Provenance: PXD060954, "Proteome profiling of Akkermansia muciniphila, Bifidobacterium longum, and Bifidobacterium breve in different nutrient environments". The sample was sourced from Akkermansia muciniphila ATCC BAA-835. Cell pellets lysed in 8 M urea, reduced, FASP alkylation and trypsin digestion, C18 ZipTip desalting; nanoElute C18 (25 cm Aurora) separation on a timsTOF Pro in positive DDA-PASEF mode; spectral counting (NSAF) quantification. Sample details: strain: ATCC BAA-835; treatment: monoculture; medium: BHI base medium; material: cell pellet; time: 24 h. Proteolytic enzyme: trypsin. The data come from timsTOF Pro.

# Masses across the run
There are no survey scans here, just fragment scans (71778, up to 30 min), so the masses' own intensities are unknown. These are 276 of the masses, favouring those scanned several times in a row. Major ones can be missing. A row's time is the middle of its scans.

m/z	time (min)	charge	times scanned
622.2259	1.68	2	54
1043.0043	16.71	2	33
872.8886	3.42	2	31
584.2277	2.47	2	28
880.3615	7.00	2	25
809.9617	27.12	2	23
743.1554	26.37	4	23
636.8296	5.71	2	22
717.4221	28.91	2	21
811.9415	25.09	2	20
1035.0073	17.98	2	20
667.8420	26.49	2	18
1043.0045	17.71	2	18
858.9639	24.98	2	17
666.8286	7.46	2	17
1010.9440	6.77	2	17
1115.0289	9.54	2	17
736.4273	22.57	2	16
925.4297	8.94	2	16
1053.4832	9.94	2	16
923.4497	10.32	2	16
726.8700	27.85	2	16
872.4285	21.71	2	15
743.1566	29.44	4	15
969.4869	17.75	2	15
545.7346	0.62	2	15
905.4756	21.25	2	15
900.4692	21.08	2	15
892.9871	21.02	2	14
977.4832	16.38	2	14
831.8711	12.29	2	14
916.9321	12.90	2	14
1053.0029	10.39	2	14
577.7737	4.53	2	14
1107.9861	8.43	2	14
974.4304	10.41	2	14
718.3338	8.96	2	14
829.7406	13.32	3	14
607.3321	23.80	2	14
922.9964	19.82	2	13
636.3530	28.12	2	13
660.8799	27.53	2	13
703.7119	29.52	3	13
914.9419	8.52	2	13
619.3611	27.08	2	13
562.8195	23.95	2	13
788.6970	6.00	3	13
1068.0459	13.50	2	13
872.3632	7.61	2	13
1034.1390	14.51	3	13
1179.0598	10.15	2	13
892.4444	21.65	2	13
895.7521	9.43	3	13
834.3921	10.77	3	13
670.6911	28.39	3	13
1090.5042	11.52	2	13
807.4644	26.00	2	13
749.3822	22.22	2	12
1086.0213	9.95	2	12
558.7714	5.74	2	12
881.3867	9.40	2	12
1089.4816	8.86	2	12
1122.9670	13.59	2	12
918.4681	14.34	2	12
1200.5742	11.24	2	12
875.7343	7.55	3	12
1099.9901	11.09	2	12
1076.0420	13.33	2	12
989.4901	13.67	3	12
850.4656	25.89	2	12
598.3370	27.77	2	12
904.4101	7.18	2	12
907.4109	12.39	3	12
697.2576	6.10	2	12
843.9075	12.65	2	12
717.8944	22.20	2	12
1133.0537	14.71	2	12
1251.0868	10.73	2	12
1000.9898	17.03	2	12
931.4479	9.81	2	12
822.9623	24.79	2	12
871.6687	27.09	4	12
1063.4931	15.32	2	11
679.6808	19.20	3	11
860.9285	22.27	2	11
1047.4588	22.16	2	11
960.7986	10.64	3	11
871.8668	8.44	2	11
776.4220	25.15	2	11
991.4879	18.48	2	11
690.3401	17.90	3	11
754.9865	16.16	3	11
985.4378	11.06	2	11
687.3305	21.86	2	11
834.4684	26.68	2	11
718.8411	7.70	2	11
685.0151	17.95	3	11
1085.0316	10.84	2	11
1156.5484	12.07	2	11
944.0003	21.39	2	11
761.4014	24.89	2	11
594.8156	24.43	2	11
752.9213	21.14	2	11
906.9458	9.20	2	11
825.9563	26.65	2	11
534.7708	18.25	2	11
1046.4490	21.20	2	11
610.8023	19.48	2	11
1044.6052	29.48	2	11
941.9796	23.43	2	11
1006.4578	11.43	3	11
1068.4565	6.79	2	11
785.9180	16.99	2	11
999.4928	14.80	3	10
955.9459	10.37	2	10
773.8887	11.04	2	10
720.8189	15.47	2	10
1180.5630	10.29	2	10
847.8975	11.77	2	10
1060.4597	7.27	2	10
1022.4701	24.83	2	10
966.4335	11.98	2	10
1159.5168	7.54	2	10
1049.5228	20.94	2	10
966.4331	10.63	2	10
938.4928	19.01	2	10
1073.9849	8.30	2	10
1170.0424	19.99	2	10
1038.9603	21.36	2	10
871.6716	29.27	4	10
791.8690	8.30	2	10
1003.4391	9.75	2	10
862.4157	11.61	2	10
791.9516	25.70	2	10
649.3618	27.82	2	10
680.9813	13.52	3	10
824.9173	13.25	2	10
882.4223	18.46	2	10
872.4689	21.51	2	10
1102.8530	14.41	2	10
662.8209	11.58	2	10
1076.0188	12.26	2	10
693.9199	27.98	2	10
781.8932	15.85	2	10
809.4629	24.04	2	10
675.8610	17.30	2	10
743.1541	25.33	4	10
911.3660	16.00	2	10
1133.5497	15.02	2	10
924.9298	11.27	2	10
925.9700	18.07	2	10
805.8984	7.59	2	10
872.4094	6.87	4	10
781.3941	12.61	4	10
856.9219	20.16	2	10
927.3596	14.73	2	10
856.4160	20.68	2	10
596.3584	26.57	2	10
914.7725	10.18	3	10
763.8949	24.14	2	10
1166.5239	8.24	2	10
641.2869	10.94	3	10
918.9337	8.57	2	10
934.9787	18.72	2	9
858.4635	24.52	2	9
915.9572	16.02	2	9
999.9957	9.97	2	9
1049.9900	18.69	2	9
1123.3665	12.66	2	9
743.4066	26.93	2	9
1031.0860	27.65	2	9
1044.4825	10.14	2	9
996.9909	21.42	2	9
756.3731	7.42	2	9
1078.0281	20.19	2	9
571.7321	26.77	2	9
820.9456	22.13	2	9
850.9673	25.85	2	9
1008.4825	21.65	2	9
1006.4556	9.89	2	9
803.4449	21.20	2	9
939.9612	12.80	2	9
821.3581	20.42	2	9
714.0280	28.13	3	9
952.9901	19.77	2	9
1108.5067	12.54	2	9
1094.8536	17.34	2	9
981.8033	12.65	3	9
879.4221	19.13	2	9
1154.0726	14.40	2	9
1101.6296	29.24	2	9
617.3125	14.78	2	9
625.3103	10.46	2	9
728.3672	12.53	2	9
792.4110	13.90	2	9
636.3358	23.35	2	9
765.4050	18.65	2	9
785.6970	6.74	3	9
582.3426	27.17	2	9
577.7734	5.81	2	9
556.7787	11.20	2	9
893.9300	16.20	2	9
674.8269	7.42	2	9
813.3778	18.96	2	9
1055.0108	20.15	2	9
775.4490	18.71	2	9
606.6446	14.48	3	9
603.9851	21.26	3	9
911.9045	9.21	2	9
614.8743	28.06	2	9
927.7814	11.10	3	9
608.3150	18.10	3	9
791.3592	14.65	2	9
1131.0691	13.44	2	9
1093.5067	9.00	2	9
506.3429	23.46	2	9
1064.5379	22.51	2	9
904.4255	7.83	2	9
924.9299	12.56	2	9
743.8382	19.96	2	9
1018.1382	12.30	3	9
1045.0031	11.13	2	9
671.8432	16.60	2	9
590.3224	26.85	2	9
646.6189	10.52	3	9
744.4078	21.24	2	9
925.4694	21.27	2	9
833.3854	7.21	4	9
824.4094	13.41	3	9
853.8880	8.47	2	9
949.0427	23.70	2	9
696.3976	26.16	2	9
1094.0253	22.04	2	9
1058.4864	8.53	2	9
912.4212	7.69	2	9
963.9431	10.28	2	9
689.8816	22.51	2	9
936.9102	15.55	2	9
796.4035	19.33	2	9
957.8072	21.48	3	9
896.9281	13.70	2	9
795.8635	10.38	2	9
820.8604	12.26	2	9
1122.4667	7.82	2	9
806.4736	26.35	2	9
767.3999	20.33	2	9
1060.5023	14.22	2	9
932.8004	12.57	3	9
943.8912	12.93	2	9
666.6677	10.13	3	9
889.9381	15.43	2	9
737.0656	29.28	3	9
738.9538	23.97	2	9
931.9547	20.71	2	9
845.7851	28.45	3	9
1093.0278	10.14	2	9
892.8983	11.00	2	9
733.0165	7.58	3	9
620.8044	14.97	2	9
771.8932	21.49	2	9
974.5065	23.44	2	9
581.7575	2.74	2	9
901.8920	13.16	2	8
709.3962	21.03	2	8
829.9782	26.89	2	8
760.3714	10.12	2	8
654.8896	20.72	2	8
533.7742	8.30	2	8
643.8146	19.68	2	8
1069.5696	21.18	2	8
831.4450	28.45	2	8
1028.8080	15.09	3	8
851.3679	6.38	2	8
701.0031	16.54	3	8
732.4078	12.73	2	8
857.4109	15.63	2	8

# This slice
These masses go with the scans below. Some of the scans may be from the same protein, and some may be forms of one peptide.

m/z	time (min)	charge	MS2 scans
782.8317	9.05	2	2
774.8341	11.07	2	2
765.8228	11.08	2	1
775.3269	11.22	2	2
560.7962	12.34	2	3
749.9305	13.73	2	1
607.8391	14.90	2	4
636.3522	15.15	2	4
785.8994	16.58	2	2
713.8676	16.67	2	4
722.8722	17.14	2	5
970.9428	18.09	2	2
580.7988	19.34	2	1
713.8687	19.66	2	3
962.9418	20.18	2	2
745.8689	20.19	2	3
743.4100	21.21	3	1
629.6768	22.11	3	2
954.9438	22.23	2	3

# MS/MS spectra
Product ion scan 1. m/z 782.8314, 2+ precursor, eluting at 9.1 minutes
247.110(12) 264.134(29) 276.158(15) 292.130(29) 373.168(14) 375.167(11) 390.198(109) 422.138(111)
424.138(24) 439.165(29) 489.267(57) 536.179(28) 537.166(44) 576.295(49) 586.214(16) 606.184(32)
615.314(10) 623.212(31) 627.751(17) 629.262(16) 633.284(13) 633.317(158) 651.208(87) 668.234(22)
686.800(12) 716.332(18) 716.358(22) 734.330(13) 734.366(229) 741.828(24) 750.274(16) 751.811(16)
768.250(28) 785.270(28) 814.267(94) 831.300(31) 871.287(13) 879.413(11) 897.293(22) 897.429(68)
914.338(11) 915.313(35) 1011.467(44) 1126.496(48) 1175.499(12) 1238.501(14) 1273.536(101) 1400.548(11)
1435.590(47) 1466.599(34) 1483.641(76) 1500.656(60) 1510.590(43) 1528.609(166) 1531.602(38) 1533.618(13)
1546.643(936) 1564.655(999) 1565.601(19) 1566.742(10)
Matches:
#1 QYM[Oxidation]DNYTGSVNEK | 99%
Protein: Polyribonucleotide nucleotidyltransferase (pnp, B2UNA9)
Peak labels: 1564.655 [prec] | 734.366 [y7] | 633.317 [y6] | 422.138 [b3-NH3] | 390.198 [y3] | 1273.536 [y11] | 814.267 [b6-NH3] | 651.208 [b5-NH3] | 897.429 [y8] | 489.267 [y4] | 576.295 [y5] | 1126.496 [y10] | 537.166 [b4-NH3] | 1011.467 [y9] | 915.313 [b7-NH3] | 831.300 [b6] | 292.130 [b2] | 439.165 [b3] | 264.134 [a2] | 536.179 [b4-H2O] | 716.358 [y7-H2O] | 668.234 [b5] | 276.158 [y2] | 373.168 [y3-NH3] | 1400.548 [b12-H2O] | 879.413 [y8-H2O] | 375.167 [b3-CH4SO] | 914.338 [b7-H2O] | 615.314 [y6-H2O]

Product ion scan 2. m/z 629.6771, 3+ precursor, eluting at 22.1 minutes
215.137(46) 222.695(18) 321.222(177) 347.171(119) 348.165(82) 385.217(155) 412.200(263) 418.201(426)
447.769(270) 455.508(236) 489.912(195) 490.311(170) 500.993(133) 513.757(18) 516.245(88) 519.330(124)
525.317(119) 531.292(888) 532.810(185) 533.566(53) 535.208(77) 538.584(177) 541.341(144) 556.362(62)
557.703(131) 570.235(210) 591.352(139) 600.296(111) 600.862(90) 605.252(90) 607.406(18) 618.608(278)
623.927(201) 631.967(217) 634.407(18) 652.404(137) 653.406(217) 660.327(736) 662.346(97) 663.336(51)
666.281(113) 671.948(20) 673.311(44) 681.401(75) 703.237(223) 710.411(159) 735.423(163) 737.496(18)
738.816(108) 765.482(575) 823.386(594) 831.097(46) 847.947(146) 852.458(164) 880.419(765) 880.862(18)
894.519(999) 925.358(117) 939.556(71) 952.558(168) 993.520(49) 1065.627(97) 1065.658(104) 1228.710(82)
Matches:
#1 LAKPELLEIGYEIAGDR | 99%
Protein: Polyribonucleotide nucleotidyltransferase (pnp, B2UNA9)
Peak labels: 894.519 [b8] | 531.292 [y5] | 880.419 [y8] | 660.327 [y6] | 823.386 [y7] | 765.482 [b7] | 418.201 [y4] | 447.769 [b8 2+] | 412.200 [y7 2+] | 735.423 [b13 2+] | 847.947 [b16-H2O 2+] | 652.404 [b6] | 347.171 [y3] | 993.520 [y9] | 737.496 [a7]

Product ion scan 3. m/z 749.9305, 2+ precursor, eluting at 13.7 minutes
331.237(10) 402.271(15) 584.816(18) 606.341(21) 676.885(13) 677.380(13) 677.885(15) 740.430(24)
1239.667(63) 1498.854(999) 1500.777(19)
Matches:
#1 KVGALRDEVEAAIK | 90%
Protein: Polyribonucleotide nucleotidyltransferase (pnp, B2UNA9)
Peak labels: 1498.854 [prec] | 1239.667 [b12] | 740.430 [b7] | 584.816 [b11 2+] | 402.271 [y4] | 677.885 [y13-NH3 2+ isotope] | 677.380 [y13-NH3 2+] | 676.885 [b13 2+] | 331.237 [y3]

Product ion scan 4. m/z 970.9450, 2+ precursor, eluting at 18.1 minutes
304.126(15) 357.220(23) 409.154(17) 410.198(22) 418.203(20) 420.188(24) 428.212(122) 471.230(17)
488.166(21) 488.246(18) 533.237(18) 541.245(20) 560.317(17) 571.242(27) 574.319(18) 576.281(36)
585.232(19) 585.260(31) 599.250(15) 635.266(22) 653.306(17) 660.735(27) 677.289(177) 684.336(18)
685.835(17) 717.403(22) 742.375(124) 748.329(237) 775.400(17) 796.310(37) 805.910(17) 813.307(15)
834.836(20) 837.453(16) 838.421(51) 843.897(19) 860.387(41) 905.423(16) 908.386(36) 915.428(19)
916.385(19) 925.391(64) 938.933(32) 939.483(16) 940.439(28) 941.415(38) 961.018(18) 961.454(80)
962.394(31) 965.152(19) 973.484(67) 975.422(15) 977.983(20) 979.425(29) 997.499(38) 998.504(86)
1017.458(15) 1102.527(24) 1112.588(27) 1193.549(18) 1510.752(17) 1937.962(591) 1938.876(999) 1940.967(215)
Matches:
#1 GETM[Oxidation]SLC[Carbamidomethyl]LATLAPM[Oxidation]EER | 90%
Protein: Polyribonucleotide nucleotidyltransferase (pnp, B2UNA9)
Peak labels: 748.329 [y6] | 677.289 [y5] | 908.386 [b8] | 979.425 [b9] | 635.266 [b6] | 915.428 [b9-CH4SO] | 1193.549 [b11]
Looks chimeric with: YNAAYNMLPSAPINDQR, charge 2, m/z 969.46; its peaks: 418.203 [y3] | 420.188 [b4] | 941.415 [b8] | 997.499 [y9]

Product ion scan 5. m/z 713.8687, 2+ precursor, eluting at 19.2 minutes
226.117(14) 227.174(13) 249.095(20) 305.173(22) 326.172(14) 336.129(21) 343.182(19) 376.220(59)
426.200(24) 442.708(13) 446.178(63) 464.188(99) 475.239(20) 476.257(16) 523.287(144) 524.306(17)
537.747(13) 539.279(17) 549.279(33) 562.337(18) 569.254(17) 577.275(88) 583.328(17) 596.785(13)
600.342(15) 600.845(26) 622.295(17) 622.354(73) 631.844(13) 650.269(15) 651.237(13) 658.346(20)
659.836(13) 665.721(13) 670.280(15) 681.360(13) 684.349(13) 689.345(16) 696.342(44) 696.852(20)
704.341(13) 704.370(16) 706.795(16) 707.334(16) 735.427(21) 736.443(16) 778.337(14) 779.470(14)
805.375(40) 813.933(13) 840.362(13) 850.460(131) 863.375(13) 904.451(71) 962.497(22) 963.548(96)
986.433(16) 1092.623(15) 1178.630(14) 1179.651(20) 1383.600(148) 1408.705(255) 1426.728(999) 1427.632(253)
Matches:
#1 [Glu->pyro-Glu]-EHSQLDLVFAGTK | 85%
Protein: Polyribonucleotide nucleotidyltransferase (pnp, B2UNA9)
Peak labels: 1426.728 [prec] | 523.287 [y5] | 850.460 [y8] | 464.188 [b4] | 963.548 [y9] | 577.275 [b5] | 622.354 [y6] | 904.451 [b8] | 446.178 [b4-H2O] | 376.220 [y4] | 805.375 [b7] | 549.279 [a5] | 735.427 [y7] | 336.129 [b3] | 658.346 [y12 2+] | 249.095 [b2] | 1178.630 [y11]

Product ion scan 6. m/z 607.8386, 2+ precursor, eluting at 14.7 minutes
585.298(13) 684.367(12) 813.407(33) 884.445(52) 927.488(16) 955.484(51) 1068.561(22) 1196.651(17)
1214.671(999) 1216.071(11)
Matches:
#1 ALRDEVEAAIK | 90%
Protein: Polyribonucleotide nucleotidyltransferase (pnp, B2UNA9)
Peak labels: 1214.671 [prec] | 884.445 [b8] | 955.484 [b9] | 813.407 [b7] | 1068.561 [b10] | 927.488 [a9] | 585.298 [b5] | 684.367 [b6]

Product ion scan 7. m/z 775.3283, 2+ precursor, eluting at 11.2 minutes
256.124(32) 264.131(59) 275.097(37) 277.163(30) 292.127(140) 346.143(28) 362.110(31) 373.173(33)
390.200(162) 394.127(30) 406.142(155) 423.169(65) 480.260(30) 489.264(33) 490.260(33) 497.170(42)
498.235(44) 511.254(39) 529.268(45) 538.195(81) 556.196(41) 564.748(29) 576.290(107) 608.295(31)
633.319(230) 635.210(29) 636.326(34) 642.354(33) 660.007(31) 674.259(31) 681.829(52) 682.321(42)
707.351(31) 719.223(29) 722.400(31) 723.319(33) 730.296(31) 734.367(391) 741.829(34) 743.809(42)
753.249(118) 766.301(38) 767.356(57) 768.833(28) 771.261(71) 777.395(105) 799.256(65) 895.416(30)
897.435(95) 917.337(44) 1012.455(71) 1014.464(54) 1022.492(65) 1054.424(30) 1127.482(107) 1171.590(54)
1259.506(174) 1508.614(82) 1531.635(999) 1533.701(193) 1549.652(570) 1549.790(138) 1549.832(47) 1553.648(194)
Relative to scan 1, the neutral mass is about 15.01 Da lighter. Shared peaks include scan 1's b2, y3, y4, y5, y6, y7 and y8.
Matches:
#1 QYMDN[Deamidated]YTGSVNEK | 99%
Protein: Polyribonucleotide nucleotidyltransferase (pnp, B2UNA9)
Peak labels: 1549.652 [prec] | 734.367 [y7] | 633.319 [y6] | 390.200 [y3] | 406.142 [b3-NH3] | 292.127 [b2] | 576.290 [y5] | 1127.482 [y10] | 897.435 [y8] | 538.195 [b4] | 1012.455 [y9] | 799.256 [b6-NH3] | 423.169 [b3] | 264.131 [a2] | 917.337 [b7] | 489.264 [y4] | 373.173 [y3-NH3] | 394.127 [internal-DN[Deamidated]Y] | 635.210 [b5-H2O]

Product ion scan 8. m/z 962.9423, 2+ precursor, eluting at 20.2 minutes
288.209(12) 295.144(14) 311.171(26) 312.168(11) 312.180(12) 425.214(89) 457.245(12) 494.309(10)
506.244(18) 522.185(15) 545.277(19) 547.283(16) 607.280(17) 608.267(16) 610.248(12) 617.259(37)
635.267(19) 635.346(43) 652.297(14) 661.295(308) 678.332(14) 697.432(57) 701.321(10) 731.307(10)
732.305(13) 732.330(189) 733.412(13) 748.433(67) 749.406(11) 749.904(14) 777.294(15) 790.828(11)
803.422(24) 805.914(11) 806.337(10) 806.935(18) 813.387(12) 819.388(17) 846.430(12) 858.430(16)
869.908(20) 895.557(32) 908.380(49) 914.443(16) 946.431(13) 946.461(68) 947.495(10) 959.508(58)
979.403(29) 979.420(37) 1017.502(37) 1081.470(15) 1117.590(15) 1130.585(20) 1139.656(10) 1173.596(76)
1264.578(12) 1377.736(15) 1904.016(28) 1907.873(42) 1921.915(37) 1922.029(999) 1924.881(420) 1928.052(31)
Compared with scan 4, this peptide measures about 16.01 Da lighter. Shared peaks include scan 4's b6, b8 and b9. Moved by the same mass: that scan's y5 to 661.295, y6 to 732.330.
Matches:
#1 GETM[Oxidation]SLC[Carbamidomethyl]LATLAPMEER | 99%
Protein: Polyribonucleotide nucleotidyltransferase (pnp, B2UNA9)
Peak labels: 1924.881 [prec] | 661.295 [y5] | 732.330 [y6] | 946.461 [y8] | 908.380 [b8] | 617.259 [b6-H2O] | 979.420 [b9] | 1017.502 [y9] | 1130.585 [y10] | 869.908 [y15 2+] | 635.267 [b6] | 819.388 [y14 2+] | 522.185 [b5] | 777.294 [b7-H2O] | 1264.578 [b12]

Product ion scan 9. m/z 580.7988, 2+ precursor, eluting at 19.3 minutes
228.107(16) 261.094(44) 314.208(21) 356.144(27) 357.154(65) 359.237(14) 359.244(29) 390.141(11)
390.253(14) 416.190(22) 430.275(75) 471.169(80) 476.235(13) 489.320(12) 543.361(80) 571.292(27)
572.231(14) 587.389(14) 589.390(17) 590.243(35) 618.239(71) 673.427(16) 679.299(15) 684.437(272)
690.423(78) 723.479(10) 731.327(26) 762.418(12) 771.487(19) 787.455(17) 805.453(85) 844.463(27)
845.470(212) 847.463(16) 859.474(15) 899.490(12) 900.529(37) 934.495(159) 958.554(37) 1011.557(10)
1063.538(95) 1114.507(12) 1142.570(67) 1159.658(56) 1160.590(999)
Matches:
#1 PEEDFIAALR | 99%
Protein: Polyribonucleotide nucleotidyltransferase (pnp, B2UNA9)
Peak labels: 1160.590 [prec] | 934.495 [y8] | 1063.538 [y9] | 805.453 [y7] | 543.361 [y5] | 471.169 [b4] | 690.423 [y6] | 430.275 [y4] | 618.239 [b5] | 590.243 [a5] | 356.144 [b3] | 731.327 [b6] | 359.237 [y3]

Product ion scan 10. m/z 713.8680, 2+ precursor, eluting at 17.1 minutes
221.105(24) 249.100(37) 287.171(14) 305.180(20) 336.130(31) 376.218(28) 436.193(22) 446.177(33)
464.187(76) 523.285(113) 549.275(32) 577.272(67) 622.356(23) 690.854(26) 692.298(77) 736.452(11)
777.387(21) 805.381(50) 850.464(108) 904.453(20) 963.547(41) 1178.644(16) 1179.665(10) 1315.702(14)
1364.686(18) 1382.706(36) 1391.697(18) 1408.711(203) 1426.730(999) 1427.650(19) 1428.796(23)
The same precursor as scan 5, but 2 min earlier. The peaks in common include that scan's b7, b8, y4, y5, y6, y8, y9 and y11.
Matches:
#1 [Glu->pyro-Glu]-EHSQLDLVFAGTK | 90%
Protein: Polyribonucleotide nucleotidyltransferase (pnp, B2UNA9)
Peak labels: 1426.730 [prec] | 523.285 [y5] | 850.464 [y8] | 692.298 [b6] | 464.187 [b4] | 577.272 [b5] | 805.381 [b7] | 963.547 [y9] | 249.100 [b2] | 446.177 [b4-H2O] | 549.275 [a5] | 336.130 [b3] | 376.218 [y4] | 221.105 [a2] | 622.356 [y6] | 436.193 [a4] | 777.387 [a7] | 305.180 [y3] | 904.453 [b8] | 1178.644 [y11] | 287.171 [y3-H2O] | 1315.702 [y12]

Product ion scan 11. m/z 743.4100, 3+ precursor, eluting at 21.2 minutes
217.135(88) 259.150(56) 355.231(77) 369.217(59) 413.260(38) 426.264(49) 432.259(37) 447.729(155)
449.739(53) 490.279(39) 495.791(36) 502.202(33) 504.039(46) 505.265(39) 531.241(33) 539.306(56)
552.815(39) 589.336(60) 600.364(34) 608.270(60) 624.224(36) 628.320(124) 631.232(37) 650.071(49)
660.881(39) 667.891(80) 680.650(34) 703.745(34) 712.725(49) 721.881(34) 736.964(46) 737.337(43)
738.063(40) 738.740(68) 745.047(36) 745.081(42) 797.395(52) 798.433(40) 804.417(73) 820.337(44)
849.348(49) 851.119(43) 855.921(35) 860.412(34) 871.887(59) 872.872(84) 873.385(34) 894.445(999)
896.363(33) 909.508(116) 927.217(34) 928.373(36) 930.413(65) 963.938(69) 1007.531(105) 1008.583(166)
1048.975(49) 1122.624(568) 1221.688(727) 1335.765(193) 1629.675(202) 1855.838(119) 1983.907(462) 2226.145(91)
Matches:
#1 QLRPLTAEVNVLPPVVHGSAM | 90%
Protein: Polyribonucleotide nucleotidyltransferase (pnp, B2UNA9)
Peak labels: 894.445 [y9] | 1221.688 [b11] | 1122.624 [b10] | 1008.583 [b9] | 447.729 [y9 2+] | 909.508 [b8] | 1007.531 [y10] | 667.891 [b12 2+] | 797.395 [y8] | 552.815 [b10-H2O 2+] | 490.279 [internal-PVVHG] | 495.791 [b9-H2O 2+] | 502.202 [y5]

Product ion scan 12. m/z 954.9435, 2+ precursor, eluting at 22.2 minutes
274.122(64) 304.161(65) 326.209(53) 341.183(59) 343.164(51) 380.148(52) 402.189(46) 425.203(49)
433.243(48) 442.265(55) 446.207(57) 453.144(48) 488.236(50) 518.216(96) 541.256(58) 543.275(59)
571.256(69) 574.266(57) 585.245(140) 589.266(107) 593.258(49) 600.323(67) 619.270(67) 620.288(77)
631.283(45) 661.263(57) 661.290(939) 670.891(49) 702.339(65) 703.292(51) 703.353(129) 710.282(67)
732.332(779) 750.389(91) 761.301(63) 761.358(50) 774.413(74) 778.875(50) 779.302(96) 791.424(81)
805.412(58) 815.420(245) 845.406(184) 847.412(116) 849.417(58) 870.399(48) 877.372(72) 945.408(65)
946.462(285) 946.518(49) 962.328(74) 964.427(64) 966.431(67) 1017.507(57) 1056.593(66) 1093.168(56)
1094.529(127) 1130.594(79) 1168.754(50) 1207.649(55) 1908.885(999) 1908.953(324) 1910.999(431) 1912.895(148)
Against scan 8, this peptide measures about 16.00 Da lighter. The peaks in common include that scan's y5, y6, y8, y9 and y10. Moved by the same mass: that scan's b6 to 619.270.
Matches:
#1 GETMSLC[Carbamidomethyl]LATLAPMEER | 99%
Protein: Polyribonucleotide nucleotidyltransferase (pnp, B2UNA9)
Peak labels: 1908.885 [prec] | 661.290 [y5] | 732.332 [y6] | 946.462 [y8] | 845.406 [y7] | 779.302 [b7] | 1130.594 [y10] | 619.270 [b6] | 945.408 [b9-H2O] | 304.161 [y2] | 761.301 [b7-H2O] | 446.207 [internal-C[Carbamidomethyl]LAT] | 1017.507 [y9]

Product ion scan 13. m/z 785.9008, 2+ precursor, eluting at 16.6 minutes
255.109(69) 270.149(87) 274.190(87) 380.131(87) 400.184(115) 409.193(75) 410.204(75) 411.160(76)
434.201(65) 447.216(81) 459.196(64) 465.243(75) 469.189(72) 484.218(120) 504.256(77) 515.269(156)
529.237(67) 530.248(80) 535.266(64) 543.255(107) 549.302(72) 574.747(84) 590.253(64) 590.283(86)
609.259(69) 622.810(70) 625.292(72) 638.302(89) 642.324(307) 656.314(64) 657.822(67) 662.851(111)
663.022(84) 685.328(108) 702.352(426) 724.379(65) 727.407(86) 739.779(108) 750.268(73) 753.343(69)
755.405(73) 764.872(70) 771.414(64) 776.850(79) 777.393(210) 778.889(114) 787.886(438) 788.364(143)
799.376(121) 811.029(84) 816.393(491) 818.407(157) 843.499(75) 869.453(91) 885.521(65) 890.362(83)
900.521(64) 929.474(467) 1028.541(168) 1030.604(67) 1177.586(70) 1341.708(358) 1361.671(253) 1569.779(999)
Matches:
#1 ID[Dehydrated]GQFVINPTNSQR | 35%
Protein: Polyribonucleotide nucleotidyltransferase (pnp, B2UNA9), if the peptide is right
Peak labels: 816.393 [y7] | 929.474 [y8] | 702.352 [y6] | 642.324 [b6] | 777.393 [prec-NH3 2+] | 1028.541 [y9] | 799.376 [y7-NH3] | 400.184 [y7-NH3 2+] | 685.328 [y6-NH3] | 543.255 [b5] | 869.453 [b8] | 504.256 [y4] | 465.243 [y8 2+] | 755.405 [b7] | 625.292 [b6-NH3]

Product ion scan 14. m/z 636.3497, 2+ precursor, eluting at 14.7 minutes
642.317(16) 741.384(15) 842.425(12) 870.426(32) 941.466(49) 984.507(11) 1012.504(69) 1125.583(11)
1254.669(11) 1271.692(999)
Against scan 6, this peptide measures about 57.02 Da heavier. Moved by the same mass: that scan's b5 to 642.317 (b6 here), b6 to 741.384 (b7 here), b7 to 870.426 (b8 here), b8 to 941.466 (b9 here), b9 to 1012.504 (b10 here).
Matches:
#1 GALRDEVEAAIK | 99%
Protein: Polyribonucleotide nucleotidyltransferase (pnp, B2UNA9)
Peak labels: 1271.692 [prec] | 1012.504 [b10] | 941.466 [b9] | 870.426 [b8] | 642.317 [b6] | 741.384 [b7] | 1125.583 [b11] | 984.507 [a10]

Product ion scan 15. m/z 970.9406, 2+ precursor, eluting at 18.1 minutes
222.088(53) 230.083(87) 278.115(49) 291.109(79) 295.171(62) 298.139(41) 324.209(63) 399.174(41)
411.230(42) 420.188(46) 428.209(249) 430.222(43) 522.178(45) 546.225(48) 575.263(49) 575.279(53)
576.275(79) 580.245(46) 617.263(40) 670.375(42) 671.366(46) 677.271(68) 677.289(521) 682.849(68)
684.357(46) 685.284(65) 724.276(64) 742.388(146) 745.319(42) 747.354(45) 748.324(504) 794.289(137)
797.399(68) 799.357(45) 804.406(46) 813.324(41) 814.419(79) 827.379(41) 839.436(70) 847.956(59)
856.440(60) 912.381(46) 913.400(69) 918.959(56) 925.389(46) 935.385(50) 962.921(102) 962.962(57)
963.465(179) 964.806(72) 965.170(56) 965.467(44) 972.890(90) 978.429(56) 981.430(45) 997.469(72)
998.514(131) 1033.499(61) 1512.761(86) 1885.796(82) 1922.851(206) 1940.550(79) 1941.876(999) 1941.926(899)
Relative to scan 8, the neutral mass is about 16.00 Da heavier. Shared peaks include that scan's b5. Moved by the same mass, divided by the ion's charge: that scan's y5 to 677.289, y6 to 748.324, y9 to 1033.499, y14 2+ to 827.379.
Matches:
#1 GETM[Oxidation]SLC[Carbamidomethyl]LATLAPM[Oxidation]EER | 90%
Protein: Polyribonucleotide nucleotidyltransferase (pnp, B2UNA9)
Peak labels: 677.289 [y5] | 748.324 [y6] | 1033.499 [y9] | 580.245 [y4] | 522.178 [b5] | 827.379 [y14 2+] | 617.263 [b6-H2O]

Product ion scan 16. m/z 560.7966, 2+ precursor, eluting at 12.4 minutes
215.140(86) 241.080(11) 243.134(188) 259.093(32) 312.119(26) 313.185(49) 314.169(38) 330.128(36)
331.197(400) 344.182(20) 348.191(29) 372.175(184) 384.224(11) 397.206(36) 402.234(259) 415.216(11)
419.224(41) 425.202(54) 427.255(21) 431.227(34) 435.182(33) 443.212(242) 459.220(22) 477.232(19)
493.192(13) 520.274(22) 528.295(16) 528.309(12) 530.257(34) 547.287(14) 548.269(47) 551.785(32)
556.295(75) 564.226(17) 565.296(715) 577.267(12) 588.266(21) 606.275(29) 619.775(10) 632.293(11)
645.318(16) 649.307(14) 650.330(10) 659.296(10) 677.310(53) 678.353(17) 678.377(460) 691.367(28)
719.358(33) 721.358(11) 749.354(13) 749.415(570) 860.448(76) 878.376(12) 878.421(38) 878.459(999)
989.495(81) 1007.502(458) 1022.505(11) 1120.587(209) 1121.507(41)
Matches:
#1 IEEAIYAPSK | 99%
Protein: Polyribonucleotide nucleotidyltransferase (pnp, B2UNA9)
Peak labels: 878.459 [y8] | 565.296 [y5] | 749.415 [y7] | 678.377 [y6] | 1007.502 [y9] | 331.197 [y3] | 402.234 [y4] | 443.212 [b4] | 1120.587 [prec] | 243.134 [b2] | 372.175 [b3] | 215.140 [a2] | 989.495 [y9-H2O] | 860.448 [y8-H2O] | 556.295 [b5] | 425.202 [b4-H2O] | 313.185 [y3-H2O] | 548.269 [y5-NH3] | 419.224 [internal-AIYA] | 314.169 [y3-NH3] | 330.128 [internal-EEA] | 719.358 [b6] | 259.093 [internal-EE] | 551.785 [prec-H2O 2+] | 348.191 [internal-AIY] | 691.367 [a6] | 312.119 [internal-EEA-H2O] | 344.182 [a3] | 477.232 [internal-EAIY] | 547.287 [y5-H2O] | 384.224 [y4-H2O] | 241.080 [internal-EE-H2O] | 415.216 [a4]

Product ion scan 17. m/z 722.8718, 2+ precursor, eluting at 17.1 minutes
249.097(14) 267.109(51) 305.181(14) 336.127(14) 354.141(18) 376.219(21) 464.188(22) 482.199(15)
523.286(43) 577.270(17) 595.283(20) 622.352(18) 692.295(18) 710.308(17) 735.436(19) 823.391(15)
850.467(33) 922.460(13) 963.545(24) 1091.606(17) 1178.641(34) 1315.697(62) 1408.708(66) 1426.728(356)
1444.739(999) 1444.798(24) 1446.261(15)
Compared with scan 5, the neutral mass is about 18.01 Da heavier. The peaks in common include scan 5's y4, y5, y6, y7, y8, y9 and y11. Moved by the same mass: scan 5's b2 to 267.109, b3 to 354.141, b4 to 482.199, b5 to 595.283, b7 to 823.391.
Matches:
#1 EHSQLDLVFAGTK | 99%
Protein: Polyribonucleotide nucleotidyltransferase (pnp, B2UNA9)
Peak labels: 1444.739 [prec] | 1315.697 [y12] | 267.109 [b2] | 523.286 [y5] | 1178.641 [y11] | 850.467 [y8] | 963.545 [y9] | 464.188 [b4-H2O] | 376.219 [y4] | 595.283 [b5] | 735.436 [y7] | 354.141 [b3] | 692.295 [b6-H2O] | 622.352 [y6] | 577.270 [b5-H2O] | 1091.606 [y10] | 710.308 [b6] | 823.391 [b7] | 482.199 [b4] | 305.181 [y3] | 249.097 [b2-H2O] | 336.127 [b3-H2O] | 922.460 [b8]

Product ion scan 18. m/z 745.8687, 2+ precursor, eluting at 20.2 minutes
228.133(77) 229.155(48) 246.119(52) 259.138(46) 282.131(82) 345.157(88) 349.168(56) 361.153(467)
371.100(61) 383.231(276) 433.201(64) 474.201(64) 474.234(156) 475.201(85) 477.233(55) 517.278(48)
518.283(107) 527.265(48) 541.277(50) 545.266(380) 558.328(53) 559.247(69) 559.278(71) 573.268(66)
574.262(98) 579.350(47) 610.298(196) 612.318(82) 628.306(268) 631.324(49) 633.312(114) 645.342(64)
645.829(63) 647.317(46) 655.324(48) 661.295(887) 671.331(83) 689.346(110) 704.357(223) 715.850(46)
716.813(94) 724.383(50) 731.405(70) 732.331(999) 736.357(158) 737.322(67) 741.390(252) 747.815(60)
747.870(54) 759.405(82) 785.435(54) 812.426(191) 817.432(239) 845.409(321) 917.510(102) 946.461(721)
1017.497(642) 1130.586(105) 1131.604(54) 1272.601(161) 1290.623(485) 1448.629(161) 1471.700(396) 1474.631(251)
Against scan 12, this peptide measures about 418.15 Da lighter. Recurring here: that scan's y5, y6, y7, y8, y9 and y10. Shifted by that mass: scan 12's b7 to 361.153 (b3 here).
Matches:
#1 SLC[Carbamidomethyl]LATLAPMEER | 99%
Protein: Polyribonucleotide nucleotidyltransferase (pnp, B2UNA9)
Peak labels: 732.331 [y6] | 661.295 [y5] | 946.461 [y8] | 1017.497 [y9] | 1290.623 [y11] | 361.153 [b3] | 545.266 [b5] | 845.409 [y7] | 628.306 [b6-H2O] | 741.390 [b7-H2O] | 812.426 [b8-H2O] | 1272.601 [y11-H2O] | 474.234 [b4] | 1130.586 [y10] | 345.157 [internal-C[Carbamidomethyl]LA] | 759.405 [b7] | 731.405 [a7] | 433.201 [y3] | 517.278 [a5] | 527.265 [b5-H2O]

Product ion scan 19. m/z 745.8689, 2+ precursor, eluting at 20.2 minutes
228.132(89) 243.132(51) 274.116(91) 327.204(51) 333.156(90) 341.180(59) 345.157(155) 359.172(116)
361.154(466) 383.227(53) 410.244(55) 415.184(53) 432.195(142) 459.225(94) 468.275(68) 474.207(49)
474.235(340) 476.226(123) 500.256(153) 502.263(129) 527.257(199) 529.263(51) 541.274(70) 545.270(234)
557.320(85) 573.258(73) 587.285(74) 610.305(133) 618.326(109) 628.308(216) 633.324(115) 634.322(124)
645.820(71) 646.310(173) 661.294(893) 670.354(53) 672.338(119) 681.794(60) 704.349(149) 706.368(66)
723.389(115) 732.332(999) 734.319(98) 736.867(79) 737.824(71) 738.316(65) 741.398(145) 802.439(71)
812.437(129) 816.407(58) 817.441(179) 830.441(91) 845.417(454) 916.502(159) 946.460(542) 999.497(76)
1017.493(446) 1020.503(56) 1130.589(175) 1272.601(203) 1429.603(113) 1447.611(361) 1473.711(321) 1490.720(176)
Same precursor as scan 18 and at about the same time. Recurring here: that scan's b4, b5, y5, y6, y7, y8, y9 and y10.
Matches:
#1 SLC[Carbamidomethyl]LATLAPMEER | 99%
Protein: Polyribonucleotide nucleotidyltransferase (pnp, B2UNA9)
Peak labels: 732.332 [y6] | 661.294 [y5] | 946.460 [y8] | 361.154 [b3] | 845.417 [y7] | 1017.493 [y9] | 474.235 [b4] | 545.270 [b5] | 628.308 [b6-H2O] | 1272.601 [y11-H2O] | 527.257 [b5-H2O] | 1490.720 [prec] | 1130.589 [y10] | 646.310 [b6] | 345.157 [internal-C[Carbamidomethyl]LA] | 500.256 [y9-H2O 2+] | 741.398 [b7-H2O] | 812.437 [b8-H2O] | 618.326 [a6] | 830.441 [b8] | 333.156 [a3] | 736.867 [prec-H2O 2+] | 999.497 [y9-H2O] | 645.820 [y11 2+] | 383.227 [internal-TLAP]

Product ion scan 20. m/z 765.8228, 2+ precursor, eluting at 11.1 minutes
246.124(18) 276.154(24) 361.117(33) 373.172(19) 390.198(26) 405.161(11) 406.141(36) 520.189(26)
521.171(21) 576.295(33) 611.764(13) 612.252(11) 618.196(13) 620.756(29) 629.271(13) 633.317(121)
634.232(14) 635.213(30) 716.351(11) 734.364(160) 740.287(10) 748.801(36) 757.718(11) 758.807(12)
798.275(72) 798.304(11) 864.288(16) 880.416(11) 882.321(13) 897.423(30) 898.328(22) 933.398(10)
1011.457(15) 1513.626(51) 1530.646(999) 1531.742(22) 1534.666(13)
Against scan 7, the neutral mass is about 19.01 Da lighter. Shared peaks include scan 7's y3, y5, y6, y7 and y8. Shifted by that mass: that scan's b7 to 898.328.
Matches:
#1 QYMD[Dehydrated]NYTGSVNEK | 60%
#2 QYMDNYT[Dehydrated]GSVNEK | 25%
The site of the modification is ambiguous.
Protein: Polyribonucleotide nucleotidyltransferase (pnp, B2UNA9)
Peak labels (best match): 1530.646 [prec] | 734.364 [y7] | 633.317 [y6] | 406.141 [b3-NH3] | 576.295 [y5] | 897.423 [y8] | 520.189 [b4] | 390.198 [y3] | 276.154 [y2] | 898.328 [b7] | 373.172 [y3-NH3] | 1011.457 [y9] | 634.232 [b5] | 611.764 [y11-NH3 2+] | 405.161 [b3-H2O] | 880.416 [y8-NH3] | 716.351 [y7-H2O]

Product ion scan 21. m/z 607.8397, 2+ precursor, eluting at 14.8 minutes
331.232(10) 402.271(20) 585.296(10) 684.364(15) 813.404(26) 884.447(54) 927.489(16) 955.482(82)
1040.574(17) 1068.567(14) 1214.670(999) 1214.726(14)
The same precursor as scan 6 and at about the same time. Recurring here: scan 6's b5, b6, b7, b8, b9 and b10.
Matches:
#1 ALRDEVEAAIK | 99%
Protein: Polyribonucleotide nucleotidyltransferase (pnp, B2UNA9)
Peak labels: 1214.670 [prec] | 955.482 [b9] | 884.447 [b8] | 813.404 [b7] | 402.271 [y4] | 1040.574 [a10] | 927.489 [a9] | 684.364 [b6] | 1068.567 [b10] | 331.232 [y3] | 585.296 [b5]

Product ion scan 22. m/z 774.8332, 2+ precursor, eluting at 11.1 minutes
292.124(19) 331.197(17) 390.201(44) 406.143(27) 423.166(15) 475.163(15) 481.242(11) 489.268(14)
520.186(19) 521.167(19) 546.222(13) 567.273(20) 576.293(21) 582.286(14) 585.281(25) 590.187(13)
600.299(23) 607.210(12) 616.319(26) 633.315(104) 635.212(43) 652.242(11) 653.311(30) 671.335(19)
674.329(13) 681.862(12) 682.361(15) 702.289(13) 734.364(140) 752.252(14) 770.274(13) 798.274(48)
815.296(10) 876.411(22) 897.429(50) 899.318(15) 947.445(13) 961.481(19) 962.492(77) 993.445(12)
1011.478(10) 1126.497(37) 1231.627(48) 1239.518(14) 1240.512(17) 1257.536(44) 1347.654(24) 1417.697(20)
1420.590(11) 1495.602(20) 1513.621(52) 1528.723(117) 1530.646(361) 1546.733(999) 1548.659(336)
Compared with scan 7, this peptide measures about 0.99 Da lighter. Shared peaks include that scan's b2, b3, y3, y4, y5, y6, y7 and y8. Moved by the same mass: scan 7's y9 to 1011.478, y10 to 1126.497.
Matches:
#1 QYMDNYTGSVNEK | 99%
Protein: Polyribonucleotide nucleotidyltransferase (pnp, B2UNA9)
Peak labels: 1548.659 [prec] | 734.364 [y7] | 633.315 [y6] | 897.429 [y8] | 798.274 [b6-NH3] | 1257.536 [y11] | 390.201 [y3] | 635.212 [b5-NH3] | 1126.497 [y10] | 406.143 [b3-NH3] | 576.293 [y5] | 292.124 [b2] | 521.167 [b4-NH3] | 520.186 [b4-H2O] | 1240.512 [y11-NH3] | 423.166 [b3] | 899.318 [b7-NH3] | 1239.518 [y11-H2O] | 489.268 [y4] | 702.289 [y12-NH3 2+] | 993.445 [y9-H2O] | 652.242 [b5] | 1420.590 [y12] | 815.296 [b6] | 1011.478 [y9]
Looks chimeric with: ELNKDAPEGFDPSK, charge 2, m/z 773.87; its peaks: 331.197 [y3] | 600.299 [b5] | 671.335 [b6] | 876.411 [y8] | 947.445 [y9] | 1417.697 [y13]

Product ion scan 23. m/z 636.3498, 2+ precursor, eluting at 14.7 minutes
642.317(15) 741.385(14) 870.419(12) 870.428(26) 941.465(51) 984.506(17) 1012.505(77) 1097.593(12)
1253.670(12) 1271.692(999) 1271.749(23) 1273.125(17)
The same precursor as scan 14 and at about the same time. The peaks in common include that scan's b6, b7, b8, b9 and b10.
Matches:
#1 GALRDEVEAAIK | 90%
Protein: Polyribonucleotide nucleotidyltransferase (pnp, B2UNA9)
Peak labels: 1271.692 [prec] | 1012.505 [b10] | 941.465 [b9] | 870.428 [b8] | 984.506 [a10] | 642.317 [b6] | 741.385 [b7]

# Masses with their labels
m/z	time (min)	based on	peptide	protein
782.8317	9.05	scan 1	QYM[Oxidation]DNYTGSVNEK	pnp
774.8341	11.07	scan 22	QYMDNYTGSVNEK	pnp
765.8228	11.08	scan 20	QYMD[Dehydrated]NYTGSVNEK (site uncertain)	pnp
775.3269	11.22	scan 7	QYMDN[Deamidated]YTGSVNEK	pnp
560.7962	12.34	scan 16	IEEAIYAPSK	pnp
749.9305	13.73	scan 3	KVGALRDEVEAAIK	pnp
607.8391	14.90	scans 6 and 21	ALRDEVEAAIK	pnp
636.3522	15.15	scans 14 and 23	GALRDEVEAAIK	pnp
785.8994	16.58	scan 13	ID[Dehydrated]GQFVINPTNSQR (only a guess)	pnp, if the peptide is right
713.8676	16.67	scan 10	[Glu->pyro-Glu]-EHSQLDLVFAGTK	pnp
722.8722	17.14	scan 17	EHSQLDLVFAGTK	pnp
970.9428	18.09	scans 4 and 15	GETM[Oxidation]SLC[Carbamidomethyl]LATLAPM[Oxidation]EER	pnp
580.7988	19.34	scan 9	PEEDFIAALR	pnp
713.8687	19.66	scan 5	[Glu->pyro-Glu]-EHSQLDLVFAGTK	pnp
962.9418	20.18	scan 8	GETM[Oxidation]SLC[Carbamidomethyl]LATLAPMEER	pnp
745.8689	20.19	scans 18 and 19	SLC[Carbamidomethyl]LATLAPMEER	pnp
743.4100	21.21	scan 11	QLRPLTAEVNVLPPVVHGSAM	pnp
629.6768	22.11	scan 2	LAKPELLEIGYEIAGDR	pnp
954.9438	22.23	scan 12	GETMSLC[Carbamidomethyl]LATLAPMEER	pnp

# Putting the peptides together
- Scans 1, 2, 3, 4, 5, 6, 7, 8, 9, 10, 11, 12, 14, 15, 16, 17, 18, 19, 20, 21, 22 and 23: 11 peptides of Polyribonucleotide nucleotidyltransferase (pnp, B2UNA9). These scans cover residues 170-182, 196-205, 236-262, 268-281, 322-342 and 346-375 of its 714 residues. Scan 13 may belong here too.